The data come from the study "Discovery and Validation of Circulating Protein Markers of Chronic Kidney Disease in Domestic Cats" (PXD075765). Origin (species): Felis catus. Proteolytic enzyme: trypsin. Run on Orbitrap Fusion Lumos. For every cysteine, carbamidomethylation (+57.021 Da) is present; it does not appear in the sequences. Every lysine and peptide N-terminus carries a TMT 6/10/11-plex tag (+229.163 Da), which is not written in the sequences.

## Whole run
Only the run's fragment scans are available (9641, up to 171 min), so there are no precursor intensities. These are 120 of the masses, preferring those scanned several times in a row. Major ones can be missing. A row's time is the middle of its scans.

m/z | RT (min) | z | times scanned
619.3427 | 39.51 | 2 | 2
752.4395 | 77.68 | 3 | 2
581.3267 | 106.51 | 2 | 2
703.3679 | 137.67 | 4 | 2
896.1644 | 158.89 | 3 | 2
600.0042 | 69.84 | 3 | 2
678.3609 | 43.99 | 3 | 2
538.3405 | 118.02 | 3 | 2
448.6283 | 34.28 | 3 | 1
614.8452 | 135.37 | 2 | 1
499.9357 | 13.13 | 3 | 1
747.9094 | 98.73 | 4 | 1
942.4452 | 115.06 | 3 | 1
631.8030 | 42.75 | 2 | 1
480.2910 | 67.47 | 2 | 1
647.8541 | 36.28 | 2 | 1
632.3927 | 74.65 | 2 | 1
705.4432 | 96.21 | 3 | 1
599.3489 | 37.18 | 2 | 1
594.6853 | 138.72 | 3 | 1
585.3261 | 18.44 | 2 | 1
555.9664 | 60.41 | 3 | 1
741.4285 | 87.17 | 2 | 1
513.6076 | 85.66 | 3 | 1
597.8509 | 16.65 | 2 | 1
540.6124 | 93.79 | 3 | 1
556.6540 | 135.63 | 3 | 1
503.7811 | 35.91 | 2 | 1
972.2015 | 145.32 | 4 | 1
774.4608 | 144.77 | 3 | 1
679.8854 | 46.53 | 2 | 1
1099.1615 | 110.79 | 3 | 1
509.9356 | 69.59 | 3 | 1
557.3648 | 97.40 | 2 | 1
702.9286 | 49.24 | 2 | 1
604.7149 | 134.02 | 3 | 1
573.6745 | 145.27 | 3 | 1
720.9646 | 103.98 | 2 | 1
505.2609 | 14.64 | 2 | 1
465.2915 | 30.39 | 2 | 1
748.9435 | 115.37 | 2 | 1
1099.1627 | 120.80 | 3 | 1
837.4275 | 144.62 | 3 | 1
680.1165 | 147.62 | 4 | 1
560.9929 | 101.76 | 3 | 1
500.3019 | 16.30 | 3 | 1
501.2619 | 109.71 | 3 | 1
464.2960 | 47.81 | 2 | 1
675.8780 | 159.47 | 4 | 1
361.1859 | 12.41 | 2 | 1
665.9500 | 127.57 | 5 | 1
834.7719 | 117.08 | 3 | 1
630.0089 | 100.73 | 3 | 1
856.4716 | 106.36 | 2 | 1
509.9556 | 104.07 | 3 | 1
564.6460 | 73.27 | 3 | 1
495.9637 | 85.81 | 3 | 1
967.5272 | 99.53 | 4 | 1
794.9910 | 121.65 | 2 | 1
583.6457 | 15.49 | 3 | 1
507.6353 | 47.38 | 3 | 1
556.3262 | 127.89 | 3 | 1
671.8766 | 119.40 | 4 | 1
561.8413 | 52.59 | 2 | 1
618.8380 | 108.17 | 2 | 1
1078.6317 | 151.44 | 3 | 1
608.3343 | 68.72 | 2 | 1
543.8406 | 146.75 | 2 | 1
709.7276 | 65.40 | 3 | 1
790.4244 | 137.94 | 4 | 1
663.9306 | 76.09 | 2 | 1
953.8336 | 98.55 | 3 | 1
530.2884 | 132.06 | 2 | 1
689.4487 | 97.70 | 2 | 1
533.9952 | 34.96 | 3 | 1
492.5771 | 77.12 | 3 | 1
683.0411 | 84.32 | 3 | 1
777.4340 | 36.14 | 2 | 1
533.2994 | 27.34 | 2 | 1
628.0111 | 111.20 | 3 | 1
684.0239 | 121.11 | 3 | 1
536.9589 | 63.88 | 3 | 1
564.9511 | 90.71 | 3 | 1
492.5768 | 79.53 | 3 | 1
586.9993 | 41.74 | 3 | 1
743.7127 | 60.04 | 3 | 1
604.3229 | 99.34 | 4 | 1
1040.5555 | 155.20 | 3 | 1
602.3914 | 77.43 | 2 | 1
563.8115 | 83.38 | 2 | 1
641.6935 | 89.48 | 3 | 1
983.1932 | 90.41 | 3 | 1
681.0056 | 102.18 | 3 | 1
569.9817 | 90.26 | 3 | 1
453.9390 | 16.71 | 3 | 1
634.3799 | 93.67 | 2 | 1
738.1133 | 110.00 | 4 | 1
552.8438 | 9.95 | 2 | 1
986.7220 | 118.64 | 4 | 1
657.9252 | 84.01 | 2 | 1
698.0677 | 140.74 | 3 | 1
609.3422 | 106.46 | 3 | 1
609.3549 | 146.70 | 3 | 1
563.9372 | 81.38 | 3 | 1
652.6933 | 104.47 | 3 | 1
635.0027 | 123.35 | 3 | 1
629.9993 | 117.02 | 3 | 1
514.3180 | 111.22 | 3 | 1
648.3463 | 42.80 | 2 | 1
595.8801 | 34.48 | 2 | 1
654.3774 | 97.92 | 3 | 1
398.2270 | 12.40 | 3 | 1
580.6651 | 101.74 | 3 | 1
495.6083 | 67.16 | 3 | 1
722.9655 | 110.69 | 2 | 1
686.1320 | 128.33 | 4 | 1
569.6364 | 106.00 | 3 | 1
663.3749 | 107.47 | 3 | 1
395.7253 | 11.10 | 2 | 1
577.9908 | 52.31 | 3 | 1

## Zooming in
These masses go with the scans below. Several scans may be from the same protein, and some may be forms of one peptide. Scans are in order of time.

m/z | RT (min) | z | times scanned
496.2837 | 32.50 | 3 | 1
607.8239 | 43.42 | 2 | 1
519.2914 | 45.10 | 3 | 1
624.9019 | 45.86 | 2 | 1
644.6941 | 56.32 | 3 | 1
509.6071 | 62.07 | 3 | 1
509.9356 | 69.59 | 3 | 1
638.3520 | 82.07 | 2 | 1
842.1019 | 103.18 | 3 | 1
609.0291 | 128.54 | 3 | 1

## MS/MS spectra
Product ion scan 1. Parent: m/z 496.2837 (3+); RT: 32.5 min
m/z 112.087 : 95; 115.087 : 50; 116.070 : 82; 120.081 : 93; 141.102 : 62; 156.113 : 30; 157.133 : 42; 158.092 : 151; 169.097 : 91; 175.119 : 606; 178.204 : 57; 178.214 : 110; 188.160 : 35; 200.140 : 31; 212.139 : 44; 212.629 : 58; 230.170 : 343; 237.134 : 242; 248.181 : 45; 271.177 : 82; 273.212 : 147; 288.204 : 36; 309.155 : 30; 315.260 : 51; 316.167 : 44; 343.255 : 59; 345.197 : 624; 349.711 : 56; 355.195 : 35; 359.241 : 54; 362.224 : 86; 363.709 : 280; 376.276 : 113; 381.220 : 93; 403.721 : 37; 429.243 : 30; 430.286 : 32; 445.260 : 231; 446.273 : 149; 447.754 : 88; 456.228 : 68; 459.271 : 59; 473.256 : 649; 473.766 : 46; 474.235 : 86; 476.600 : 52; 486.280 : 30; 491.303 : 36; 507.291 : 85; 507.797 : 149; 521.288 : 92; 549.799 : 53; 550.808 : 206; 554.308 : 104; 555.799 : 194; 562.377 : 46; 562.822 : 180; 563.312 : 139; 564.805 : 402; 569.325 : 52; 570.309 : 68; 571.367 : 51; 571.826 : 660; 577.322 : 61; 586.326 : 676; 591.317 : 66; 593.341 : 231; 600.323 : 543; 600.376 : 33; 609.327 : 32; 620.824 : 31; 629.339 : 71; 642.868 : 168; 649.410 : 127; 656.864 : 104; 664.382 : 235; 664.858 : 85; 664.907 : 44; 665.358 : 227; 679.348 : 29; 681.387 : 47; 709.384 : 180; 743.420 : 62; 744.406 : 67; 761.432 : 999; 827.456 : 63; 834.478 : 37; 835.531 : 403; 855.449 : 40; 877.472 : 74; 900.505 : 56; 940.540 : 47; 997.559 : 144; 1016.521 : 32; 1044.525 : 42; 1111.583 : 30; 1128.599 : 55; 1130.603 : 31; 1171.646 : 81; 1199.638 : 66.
Fragment annotation: 112.087 [immonium R-NH3]; 120.081 [immonium F]; 141.102 [int(PA-CO)]; 158.092 [y1-NH3]; 169.097 [int(PA)]; 175.119 [y1]; 230.170 [intact tag]; 271.177 [y2-NH3]; 288.204 [y2]; 316.167 [int(PAF)]; 345.197 [b1]; 355.195 [b4-NH3 2+]; 359.241 [y3]; 363.709 [b4 2+]; 381.220 [y7 2+]; 403.721 [b5-NH3 2+]; 429.243 [y4-NH3]; 445.260 [a2]; 446.273 [y4]; 447.754 [b6 2+]; 456.228 [b2-NH3]; 459.271 [y8 2+]; 473.256 [b2]; 474.235 [int(PAFSA)]; 507.797 [y9 2+]; 521.288 [b7 2+]; 555.799 [b8-H2O 2+]; 562.822 [y10-H2O 2+]; 563.312 [y10-NH3 2+]; 564.805 [b8 2+]; 570.309 [b3]; 571.826 [y10 2+]; 591.317 [b9-H2O 2+]; 593.341 [y5]; 600.323 [b9 2+]; 656.864 [b10 2+]; 664.382 [y6]; 709.384 [b4-NH3]; 743.420 [y7-H2O]; 744.406 [y7-NH3]; 761.432 [y7]; 877.472 [b6-NH3]; 900.505 [y8-NH3]; 997.559 [y9-NH3]; 1111.583 [b8-NH3]; 1128.599 [b8]; 1171.646 [a9]; 1199.638 [b9]
Best hit: DQPRPAFSAIR [very strong, 99%]

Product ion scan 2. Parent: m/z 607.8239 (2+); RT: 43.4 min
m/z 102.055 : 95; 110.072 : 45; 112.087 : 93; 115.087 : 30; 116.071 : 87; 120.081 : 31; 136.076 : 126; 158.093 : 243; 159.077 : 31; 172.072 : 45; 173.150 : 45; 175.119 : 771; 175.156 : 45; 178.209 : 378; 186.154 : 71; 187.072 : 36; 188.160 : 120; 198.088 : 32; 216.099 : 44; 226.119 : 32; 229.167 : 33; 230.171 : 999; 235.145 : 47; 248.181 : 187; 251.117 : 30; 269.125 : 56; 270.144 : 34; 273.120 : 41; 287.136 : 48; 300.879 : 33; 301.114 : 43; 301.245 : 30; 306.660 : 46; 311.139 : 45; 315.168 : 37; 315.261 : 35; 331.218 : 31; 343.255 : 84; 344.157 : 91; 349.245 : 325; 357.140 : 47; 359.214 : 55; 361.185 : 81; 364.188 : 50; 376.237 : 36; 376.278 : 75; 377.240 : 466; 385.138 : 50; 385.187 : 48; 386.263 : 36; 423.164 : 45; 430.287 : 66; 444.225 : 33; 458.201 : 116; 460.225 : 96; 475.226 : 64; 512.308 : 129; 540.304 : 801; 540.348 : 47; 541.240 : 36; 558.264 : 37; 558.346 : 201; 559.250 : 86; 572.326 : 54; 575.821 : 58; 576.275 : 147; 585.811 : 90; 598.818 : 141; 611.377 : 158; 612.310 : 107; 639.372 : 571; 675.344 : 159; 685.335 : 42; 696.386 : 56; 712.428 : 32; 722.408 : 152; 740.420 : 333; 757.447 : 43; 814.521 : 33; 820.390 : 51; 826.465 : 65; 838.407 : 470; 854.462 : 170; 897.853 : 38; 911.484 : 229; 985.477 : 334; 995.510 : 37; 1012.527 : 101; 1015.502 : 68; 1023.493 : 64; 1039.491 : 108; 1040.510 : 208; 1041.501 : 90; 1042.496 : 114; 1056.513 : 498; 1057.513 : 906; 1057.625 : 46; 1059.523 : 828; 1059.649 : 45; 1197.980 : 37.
Fragment annotation: 102.055 [immonium E]; 112.087 [immonium R-NH3]; 120.081 [immonium F]; 136.076 [immonium Y]; 158.093 [y1-NH3]; 159.077 [int(GE-CO)]; 172.072 [int(NG)]; 175.119 [y1]; 187.072 [int(GE)]; 198.088 [int(TN-H2O)]; 216.099 [int(TN)]; 230.171 [intact tag]; 273.120 [int(TNG)]; 287.136 [y2-NH3]; 301.114 [int(NGE)]; 315.168 [int(VTN)]; 344.157 [y3-NH3]; 349.245 [a1]; 361.185 [y3]; 364.188 [int(YVT)]; 377.240 [b1]; 458.201 [y4-NH3]; 475.226 [y4]; 512.308 [a2]; 540.304 [b2]; 558.264 [y5-H2O]; 559.250 [y5-NH3]; 576.275 [y5]; 598.818 [parent-H2O 2+]; 611.377 [a3]; 639.372 [b3]; 675.344 [y6]; 712.428 [a4]; 722.408 [b4-H2O]; 740.420 [b4]; 820.390 [y7-H2O]; 826.465 [a5]; 838.407 [y7]; 854.462 [b5]; 911.484 [b6]; 1023.493 [b7-NH3]
Best hit: FYVTNGER [very strong, 99%]

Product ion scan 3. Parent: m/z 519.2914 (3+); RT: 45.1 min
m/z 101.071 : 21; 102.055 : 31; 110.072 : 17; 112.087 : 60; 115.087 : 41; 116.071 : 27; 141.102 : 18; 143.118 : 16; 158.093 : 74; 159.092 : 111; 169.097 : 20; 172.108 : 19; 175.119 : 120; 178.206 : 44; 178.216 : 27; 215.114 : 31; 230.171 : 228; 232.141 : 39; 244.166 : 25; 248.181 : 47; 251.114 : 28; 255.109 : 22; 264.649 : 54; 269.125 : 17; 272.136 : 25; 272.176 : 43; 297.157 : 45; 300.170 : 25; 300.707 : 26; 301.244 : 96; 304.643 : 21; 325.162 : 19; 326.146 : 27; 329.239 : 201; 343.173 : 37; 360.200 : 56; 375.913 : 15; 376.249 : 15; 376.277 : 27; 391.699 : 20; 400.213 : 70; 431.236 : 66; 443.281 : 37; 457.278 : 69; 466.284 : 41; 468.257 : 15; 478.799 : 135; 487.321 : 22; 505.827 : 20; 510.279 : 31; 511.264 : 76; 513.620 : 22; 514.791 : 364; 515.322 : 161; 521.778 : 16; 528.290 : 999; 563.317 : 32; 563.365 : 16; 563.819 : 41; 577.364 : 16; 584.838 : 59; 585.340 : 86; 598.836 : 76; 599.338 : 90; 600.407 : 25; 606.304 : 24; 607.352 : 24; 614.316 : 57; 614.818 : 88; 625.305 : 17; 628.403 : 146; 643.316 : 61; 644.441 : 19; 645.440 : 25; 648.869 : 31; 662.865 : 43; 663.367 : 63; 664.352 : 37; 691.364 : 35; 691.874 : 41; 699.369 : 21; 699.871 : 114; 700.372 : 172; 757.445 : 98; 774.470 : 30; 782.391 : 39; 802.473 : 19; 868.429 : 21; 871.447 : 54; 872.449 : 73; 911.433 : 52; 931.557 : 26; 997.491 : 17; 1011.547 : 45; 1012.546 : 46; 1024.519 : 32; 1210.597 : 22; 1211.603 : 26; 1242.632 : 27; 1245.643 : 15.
Fragment annotation: 101.071 [immonium Q]; 102.055 [immonium E]; 112.087 [immonium R-NH3]; 141.102 [int(PA-CO)]; 158.093 [y1-NH3]; 159.092 [immonium W]; 169.097 [int(PA)]; 175.119 [y1]; 215.114 [y2-NH3]; 230.171 [intact tag]; 232.141 [y2]; 264.649 [y5 2+]; 272.136 [int(RD)]; 272.176 [int(WI-CO)]; 297.157 [int(PAQ)]; 300.170 [int(WI)]; 301.244 [a1]; 329.239 [b1]; 343.173 [y3-NH3]; 360.200 [y3]; 391.699 [y7-NH3 2+]; 400.213 [y7 2+]; 431.236 [y4]; 457.278 [b5 2+]; 487.321 [a2]; 511.264 [y5-NH3]; 513.620 [parent-NH3 3+]; 514.791 [b6 2+]; 515.322 [b2]; 528.290 [y5]; 563.317 [b7 2+]; 563.819 [b7 2+ M+1]; 598.836 [b8 2+]; 599.338 [b8 2+ M+1]; 600.407 [a3]; 614.316 [y10 2+]; 625.305 [y6-H2O]; 628.403 [b3]; 643.316 [y6]; 662.865 [b9 2+]; 663.367 [b9 2+ M+1]; 757.445 [b4]; 782.391 [y7-NH3]; 911.433 [y8-NH3]; 1011.547 [b6-NH3]; 1012.546 [b6-NH3 M+1]; 1024.519 [y9-NH3]; 1210.597 [y10-NH3]; 1211.603 [y10-NH3 M+1]
Best hit: VWIERDPAQGR [very strong, 99%]

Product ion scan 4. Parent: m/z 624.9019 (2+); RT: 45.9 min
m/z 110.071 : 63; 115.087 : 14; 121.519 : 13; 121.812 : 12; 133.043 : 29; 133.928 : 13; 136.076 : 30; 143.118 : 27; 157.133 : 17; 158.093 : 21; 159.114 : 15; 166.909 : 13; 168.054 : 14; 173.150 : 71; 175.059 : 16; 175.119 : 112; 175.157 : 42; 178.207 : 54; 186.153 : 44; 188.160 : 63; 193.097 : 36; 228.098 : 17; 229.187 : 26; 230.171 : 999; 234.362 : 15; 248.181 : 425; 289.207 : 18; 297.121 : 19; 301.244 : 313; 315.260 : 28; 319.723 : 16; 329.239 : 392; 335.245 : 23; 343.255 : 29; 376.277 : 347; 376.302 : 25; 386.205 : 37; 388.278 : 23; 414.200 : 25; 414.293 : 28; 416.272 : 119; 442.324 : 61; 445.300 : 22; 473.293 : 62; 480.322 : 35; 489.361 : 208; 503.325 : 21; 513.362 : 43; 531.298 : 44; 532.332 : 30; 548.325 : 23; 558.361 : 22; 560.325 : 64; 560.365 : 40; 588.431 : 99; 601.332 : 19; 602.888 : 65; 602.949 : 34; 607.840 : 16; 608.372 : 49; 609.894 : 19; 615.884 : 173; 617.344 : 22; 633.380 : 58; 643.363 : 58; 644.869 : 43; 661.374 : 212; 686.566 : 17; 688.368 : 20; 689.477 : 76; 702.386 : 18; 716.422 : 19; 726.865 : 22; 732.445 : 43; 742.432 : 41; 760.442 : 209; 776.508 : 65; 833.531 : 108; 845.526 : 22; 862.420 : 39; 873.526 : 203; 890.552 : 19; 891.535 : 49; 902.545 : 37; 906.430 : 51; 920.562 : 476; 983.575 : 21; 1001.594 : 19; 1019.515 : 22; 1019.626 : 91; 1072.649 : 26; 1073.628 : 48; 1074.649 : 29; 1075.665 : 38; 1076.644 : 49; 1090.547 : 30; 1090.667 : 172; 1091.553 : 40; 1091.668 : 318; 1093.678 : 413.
Fragment annotation: 230.171 [intact tag]; 301.244 [a1]; 329.239 [b1]; 376.277 [y1]; 388.278 [a2]; 416.272 [b2]; 445.300 [a3]; 473.293 [b3]; 489.361 [y2]; 532.332 [a4]; 560.325 [b4]; 588.431 [y3]; 633.380 [a5]; 643.363 [b5-H2O]; 661.374 [b5]; 689.477 [y4]; 732.445 [a6]; 742.432 [b6-H2O]; 760.442 [b6]; 776.508 [y5]; 833.531 [y6]; 845.526 [a7]; 873.526 [b7]; 902.545 [y7-H2O]; 920.562 [y7]
Best hit: VSGSTVLK [very strong, 99%]

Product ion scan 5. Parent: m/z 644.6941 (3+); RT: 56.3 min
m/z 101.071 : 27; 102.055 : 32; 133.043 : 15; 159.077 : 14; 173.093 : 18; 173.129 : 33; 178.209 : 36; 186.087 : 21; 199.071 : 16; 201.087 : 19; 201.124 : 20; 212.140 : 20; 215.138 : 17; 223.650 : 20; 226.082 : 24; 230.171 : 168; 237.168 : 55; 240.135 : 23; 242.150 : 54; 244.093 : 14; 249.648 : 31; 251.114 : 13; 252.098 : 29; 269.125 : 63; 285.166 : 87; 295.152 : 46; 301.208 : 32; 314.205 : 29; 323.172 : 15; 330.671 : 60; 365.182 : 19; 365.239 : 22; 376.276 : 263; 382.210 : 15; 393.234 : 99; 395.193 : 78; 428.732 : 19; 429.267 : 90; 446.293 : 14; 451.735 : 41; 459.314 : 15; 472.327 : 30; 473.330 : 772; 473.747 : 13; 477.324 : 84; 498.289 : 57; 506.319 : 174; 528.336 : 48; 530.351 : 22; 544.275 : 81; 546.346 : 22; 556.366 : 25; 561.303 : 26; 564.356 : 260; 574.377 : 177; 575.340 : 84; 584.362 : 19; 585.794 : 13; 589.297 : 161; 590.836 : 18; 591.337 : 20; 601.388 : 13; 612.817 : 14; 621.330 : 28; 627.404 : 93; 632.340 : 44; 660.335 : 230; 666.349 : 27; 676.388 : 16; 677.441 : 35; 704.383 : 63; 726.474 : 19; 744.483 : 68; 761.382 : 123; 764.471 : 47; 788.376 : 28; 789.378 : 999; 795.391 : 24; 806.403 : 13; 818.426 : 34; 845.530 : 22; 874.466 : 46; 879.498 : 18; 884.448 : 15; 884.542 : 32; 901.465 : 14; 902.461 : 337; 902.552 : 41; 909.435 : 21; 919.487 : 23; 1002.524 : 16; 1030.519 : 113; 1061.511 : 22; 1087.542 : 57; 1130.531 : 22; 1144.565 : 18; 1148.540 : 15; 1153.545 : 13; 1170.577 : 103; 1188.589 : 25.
Fragment annotation: 101.071 [immonium Q]; 102.055 [immonium E]; 133.043 [immonium C(cam)]; 159.077 [int(GT)]; 173.093 [int(AT)]; 173.129 [int(TV-CO)]; 186.087 [int(QG)]; 201.087 [int(AE)]; 201.124 [int(TV)]; 230.171 [intact tag]; 237.168 [y2 2+]; 242.150 [int(LQ)]; 301.208 [b1]; 314.205 [y4-H2O 2+]; 376.276 [y1]; 429.267 [b2]; 473.330 [y2]; 556.366 [y3-H2O]; 561.303 [a3]; 574.377 [y3]; 589.297 [b3]; 627.404 [y4-H2O]; 632.340 [a4]; 660.335 [b4]; 726.474 [y5-H2O]; 744.483 [y5]; 761.382 [a5]; 789.378 [b5]; 845.530 [y6]; 874.466 [a6]; 884.448 [b6-H2O]; 884.542 [y7-H2O]; 902.461 [b6]; 902.552 [y7]; 1002.524 [a7]; 1030.519 [b7]; 1087.542 [b8]; 1170.577 [b9-H2O]; 1188.589 [b9]
Best hit: AQCAELQGTVATPK [very strong, 99%]

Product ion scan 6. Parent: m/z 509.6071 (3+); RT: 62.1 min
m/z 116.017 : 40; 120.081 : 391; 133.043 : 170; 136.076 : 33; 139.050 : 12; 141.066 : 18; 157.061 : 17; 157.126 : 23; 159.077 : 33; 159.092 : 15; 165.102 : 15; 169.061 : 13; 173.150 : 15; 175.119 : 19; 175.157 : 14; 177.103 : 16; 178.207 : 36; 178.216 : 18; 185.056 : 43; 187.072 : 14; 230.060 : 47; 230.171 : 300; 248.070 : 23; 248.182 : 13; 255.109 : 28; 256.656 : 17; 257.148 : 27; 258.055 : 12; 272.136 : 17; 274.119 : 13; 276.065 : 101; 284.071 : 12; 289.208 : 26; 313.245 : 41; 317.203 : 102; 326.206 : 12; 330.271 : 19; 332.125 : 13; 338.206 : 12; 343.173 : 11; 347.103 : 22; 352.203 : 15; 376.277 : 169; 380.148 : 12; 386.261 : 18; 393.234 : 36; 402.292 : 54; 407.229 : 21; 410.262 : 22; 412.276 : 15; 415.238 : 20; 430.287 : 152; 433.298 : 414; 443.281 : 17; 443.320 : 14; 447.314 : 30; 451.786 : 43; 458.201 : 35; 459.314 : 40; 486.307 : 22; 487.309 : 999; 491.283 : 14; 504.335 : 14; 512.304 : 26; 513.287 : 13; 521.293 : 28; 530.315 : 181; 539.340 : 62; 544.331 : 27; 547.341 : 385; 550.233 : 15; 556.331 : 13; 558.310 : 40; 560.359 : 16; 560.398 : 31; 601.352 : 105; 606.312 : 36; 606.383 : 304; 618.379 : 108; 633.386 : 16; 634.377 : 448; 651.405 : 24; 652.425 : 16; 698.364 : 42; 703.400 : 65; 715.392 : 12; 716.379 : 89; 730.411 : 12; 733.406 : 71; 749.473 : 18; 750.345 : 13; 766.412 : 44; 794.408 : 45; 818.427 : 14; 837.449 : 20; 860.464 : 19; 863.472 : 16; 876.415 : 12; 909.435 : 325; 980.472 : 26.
Fragment annotation: 120.081 [immonium F]; 133.043 [immonium C(cam)]; 159.077 [int(DA-CO)]; 187.072 [int(DA)]; 230.171 [intact tag]; 248.070 [int(CD-CO)]; 276.065 [int(CD)]; 289.208 [a1]; 317.203 [b1]; 347.103 [int(CDA)]; 376.277 [y1]; 402.292 [a2]; 412.276 [b2-H2O]; 430.287 [b2]; 433.298 [y2]; 459.314 [a3]; 487.309 [b3]; 530.315 [y3-NH3]; 547.341 [y3]; 601.352 [y4-NH3]; 606.383 [a4]; 618.379 [y4]; 634.377 [b4]; 715.392 [y5-H2O]; 716.379 [y5-NH3]; 733.406 [y5]; 766.412 [a5]; 794.408 [b5]; 876.415 [y6-NH3]; 909.435 [b6]; 980.472 [b7]
Best hit: SLGFCDANGK [very strong, 99%]

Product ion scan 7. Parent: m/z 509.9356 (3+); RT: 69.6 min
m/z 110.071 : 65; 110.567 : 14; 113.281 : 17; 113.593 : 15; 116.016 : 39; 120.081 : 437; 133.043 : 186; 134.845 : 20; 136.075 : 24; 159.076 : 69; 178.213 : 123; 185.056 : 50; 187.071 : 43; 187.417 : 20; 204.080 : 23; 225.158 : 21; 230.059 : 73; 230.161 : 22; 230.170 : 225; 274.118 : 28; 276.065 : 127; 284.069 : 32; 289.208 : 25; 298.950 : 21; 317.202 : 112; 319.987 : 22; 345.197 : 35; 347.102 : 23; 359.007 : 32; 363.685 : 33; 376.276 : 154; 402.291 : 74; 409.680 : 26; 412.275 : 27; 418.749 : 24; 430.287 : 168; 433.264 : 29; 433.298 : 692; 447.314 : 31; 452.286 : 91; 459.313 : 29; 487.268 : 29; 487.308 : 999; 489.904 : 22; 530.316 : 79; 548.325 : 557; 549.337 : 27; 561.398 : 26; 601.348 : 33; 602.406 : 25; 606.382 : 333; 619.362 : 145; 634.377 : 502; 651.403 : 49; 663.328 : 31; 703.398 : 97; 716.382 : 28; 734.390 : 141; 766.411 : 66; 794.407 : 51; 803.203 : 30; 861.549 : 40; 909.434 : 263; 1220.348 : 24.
Compared with scan 6, this peptide measures about 0.99 Da heavier. Recurring here: scan 6's b1, b2, b3, b4, b5, b6, y1 and y2. Moved by the same mass: that scan's y3 to 548.325, y4 to 619.362, y5 to 734.390.
Fragment annotation: 120.081 [immonium F]; 133.043 [immonium C(cam)]; 159.076 [int(DA-CO)]; 187.071 [int(DA)]; 230.170 [intact tag]; 276.065 [int(CD)]; 289.208 [a1]; 317.202 [b1]; 347.102 [int(CDA)]; 376.276 [y1]; 402.291 [a2]; 412.275 [b2-H2O]; 430.287 [b2]; 433.298 [y2]; 459.313 [a3]; 487.308 [b3]; 530.316 [y3-H2O]; 548.325 [y3]; 601.348 [y4-H2O]; 606.382 [a4]; 619.362 [y4]; 634.377 [b4]; 716.382 [y5-H2O]; 734.390 [y5]; 766.411 [a5]; 794.407 [b5]; 909.434 [b6]
Best hit: SLGFCDAN(+0.98)GK [very strong, 99%]

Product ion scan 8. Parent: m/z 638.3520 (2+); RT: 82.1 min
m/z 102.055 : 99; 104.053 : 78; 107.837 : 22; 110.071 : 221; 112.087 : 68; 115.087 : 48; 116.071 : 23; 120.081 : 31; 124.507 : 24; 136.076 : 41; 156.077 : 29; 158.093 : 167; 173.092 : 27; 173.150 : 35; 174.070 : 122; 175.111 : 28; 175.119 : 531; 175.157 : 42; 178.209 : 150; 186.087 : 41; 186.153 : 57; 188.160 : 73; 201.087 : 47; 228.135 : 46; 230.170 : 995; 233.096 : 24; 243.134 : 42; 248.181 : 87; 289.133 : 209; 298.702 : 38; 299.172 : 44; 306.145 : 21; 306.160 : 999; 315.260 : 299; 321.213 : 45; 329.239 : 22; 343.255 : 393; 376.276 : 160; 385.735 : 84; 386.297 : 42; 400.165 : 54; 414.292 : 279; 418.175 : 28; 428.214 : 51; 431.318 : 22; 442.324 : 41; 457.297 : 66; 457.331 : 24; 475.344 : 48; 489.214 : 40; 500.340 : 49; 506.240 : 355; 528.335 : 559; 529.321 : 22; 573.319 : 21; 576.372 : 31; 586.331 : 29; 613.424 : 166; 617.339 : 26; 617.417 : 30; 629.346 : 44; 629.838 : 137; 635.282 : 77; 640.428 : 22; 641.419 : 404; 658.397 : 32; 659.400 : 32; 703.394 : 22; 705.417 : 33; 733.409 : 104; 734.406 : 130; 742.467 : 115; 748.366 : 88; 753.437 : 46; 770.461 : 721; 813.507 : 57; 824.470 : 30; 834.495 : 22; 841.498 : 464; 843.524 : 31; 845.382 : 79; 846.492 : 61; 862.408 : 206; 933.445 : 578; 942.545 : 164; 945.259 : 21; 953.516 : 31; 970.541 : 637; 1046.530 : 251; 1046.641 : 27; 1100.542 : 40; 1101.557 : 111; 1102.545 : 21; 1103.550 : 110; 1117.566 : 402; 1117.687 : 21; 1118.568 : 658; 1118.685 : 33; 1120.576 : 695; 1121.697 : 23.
Fragment annotation: 102.055 [immonium E]; 104.053 [immonium M]; 112.087 [immonium R-NH3]; 158.093 [y1-NH3]; 173.092 [int(EA-CO)]; 175.119 [y1]; 186.087 [int(AN)]; 201.087 [int(EA)]; 228.135 [int(NL)]; 230.170 [intact tag]; 243.134 [int(LE)]; 289.133 [y2-NH3]; 299.172 [int(ANL)]; 306.160 [y2]; 315.260 [a1]; 343.255 [b1]; 386.297 [a2]; 414.292 [b2]; 418.175 [y3-NH3]; 428.214 [int(ANLE)]; 489.214 [y4-NH3]; 500.340 [a3]; 506.240 [y4]; 528.335 [b3]; 613.424 [a4]; 629.346 [parent-H2O 2+]; 629.838 [parent-NH3 2+]; 635.282 [y5]; 641.419 [b4]; 742.467 [a5]; 748.366 [y6]; 753.437 [b5-NH3]; 770.461 [b5]; 813.507 [a6]; 824.470 [b6-NH3]; 841.498 [b6]; 845.382 [y7-NH3]; 862.408 [y7]; 933.445 [y8]; 942.545 [a7]; 953.516 [b7-NH3]; 970.541 [b7]
Best hit: LANLEAEMR [very strong, 99%]

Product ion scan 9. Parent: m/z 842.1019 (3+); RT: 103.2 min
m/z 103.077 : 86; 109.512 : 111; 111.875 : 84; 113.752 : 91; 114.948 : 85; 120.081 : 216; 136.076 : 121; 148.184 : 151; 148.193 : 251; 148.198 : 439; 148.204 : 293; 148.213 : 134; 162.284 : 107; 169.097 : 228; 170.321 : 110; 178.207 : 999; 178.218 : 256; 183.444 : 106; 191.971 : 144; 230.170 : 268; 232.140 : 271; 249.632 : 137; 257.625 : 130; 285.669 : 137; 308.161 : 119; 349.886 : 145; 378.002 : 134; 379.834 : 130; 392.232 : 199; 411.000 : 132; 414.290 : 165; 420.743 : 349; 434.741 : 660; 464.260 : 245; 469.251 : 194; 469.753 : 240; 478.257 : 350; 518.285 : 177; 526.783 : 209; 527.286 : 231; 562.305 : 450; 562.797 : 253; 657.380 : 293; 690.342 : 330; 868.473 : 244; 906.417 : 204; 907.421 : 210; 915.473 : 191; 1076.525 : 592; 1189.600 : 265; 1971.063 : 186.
Fragment annotation: 120.081 [immonium F]; 230.170 [intact tag]; 232.140 [y2]; 414.290 [b2]; 657.380 [b4]; 690.342 [y6]; 868.473 [b7-CH4SO]; 906.417 [y8]; 907.421 [y8 M+1]; 1076.525 [y10]; 1189.600 [y11]
Best hit: AIQDM(+15.99)AGSPAFLGITDEVTEGR with an M+1 precursor [moderate, 70%]

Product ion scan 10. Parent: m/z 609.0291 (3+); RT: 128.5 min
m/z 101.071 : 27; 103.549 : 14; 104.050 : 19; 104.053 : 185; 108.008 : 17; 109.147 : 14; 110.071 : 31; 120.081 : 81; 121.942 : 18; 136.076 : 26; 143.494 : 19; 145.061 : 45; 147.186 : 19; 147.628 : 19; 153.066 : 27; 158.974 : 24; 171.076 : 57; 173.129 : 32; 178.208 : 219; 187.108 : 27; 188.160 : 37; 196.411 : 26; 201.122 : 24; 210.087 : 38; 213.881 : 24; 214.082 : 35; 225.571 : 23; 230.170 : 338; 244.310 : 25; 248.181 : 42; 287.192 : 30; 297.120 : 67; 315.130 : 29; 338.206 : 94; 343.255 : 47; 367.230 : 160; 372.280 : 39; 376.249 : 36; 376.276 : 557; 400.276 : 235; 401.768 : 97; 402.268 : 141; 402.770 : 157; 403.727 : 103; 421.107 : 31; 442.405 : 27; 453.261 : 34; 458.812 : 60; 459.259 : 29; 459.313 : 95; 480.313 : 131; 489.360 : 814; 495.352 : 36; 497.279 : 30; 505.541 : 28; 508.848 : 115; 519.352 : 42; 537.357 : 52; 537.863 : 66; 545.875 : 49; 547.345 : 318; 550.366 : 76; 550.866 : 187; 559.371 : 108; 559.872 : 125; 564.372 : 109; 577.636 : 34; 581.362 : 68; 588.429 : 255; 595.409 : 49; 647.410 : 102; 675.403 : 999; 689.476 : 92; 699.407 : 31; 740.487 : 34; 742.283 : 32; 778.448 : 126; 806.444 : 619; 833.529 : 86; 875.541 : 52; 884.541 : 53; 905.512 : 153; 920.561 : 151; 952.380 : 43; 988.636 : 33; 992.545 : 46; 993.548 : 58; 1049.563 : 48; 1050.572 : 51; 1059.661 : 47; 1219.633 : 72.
Against scan 4, this peptide measures about 576.28 Da heavier. Shared peaks include scan 4's y1, y2, y3, y4, y6 and y7. Shifted by that mass: that scan's b1 to 905.512 (b6 here), b2 to 992.545 (b7 here), b3 to 1049.563 (b8 here).
Fragment annotation: 101.071 [immonium Q]; 104.053 [immonium M]; 120.081 [immonium F]; 145.061 [int(SG)]; 173.129 [int(TV-CO)]; 187.108 [int(VS)]; 201.122 [int(TV)]; 230.170 [intact tag]; 287.192 [b1]; 372.280 [a2]; 376.276 [y1]; 400.276 [b2]; 489.360 [y2]; 519.352 [a3]; 547.345 [b3]; 588.429 [y3]; 647.410 [a4]; 675.403 [b4]; 689.476 [y4]; 778.448 [a5]; 806.444 [b5]; 833.529 [y6]; 905.512 [b6]; 920.561 [y7]; 992.545 [b7]; 1049.563 [b8]; 1050.572 [b8 M+1]; 1219.633 [b10-H2O]
Best hit: GIFQMVSGSTVLK [very strong, 99%]

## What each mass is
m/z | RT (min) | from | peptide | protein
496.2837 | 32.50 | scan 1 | DQPRPAFSAIR | C1QA
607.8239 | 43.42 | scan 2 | FYVTNGER | MBL2
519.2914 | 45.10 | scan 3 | VWIERDPAQGR | C1QA
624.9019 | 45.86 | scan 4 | VSGSTVLK | C1QA
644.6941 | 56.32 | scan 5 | AQCAELQGTVATPK | MBL2
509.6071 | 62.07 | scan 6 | SLGFCDANGK | C1QA
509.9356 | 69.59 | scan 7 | SLGFCDAN(+0.98)GK | C1QA
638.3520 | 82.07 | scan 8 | LANLEAEMR | MBL2
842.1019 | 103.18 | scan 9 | AIQDM(+15.99)AGSPAFLGITDEVTEGR with an M+1 precursor (uncertain) | MBL2, if the peptide is right
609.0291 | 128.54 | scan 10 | GIFQMVSGSTVLK | C1QA

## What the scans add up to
- Scans 1, 3, 4, 6, 7 and 10: 5 peptides of Complement C1q subcomponent subunit A (C1QA, A0ABI8A7P4). These scans cover residues 145-155, 220-242 and 249-259 of its 279 residues.
- Scans 2, 5 and 8: 3 peptides of C-type lectin domain-containing protein (MBL2, A0ABI7Z8N3). These scans cover residues 100-108, 133-140 and 148-161 of its 243 residues. Scan 9 may belong here too.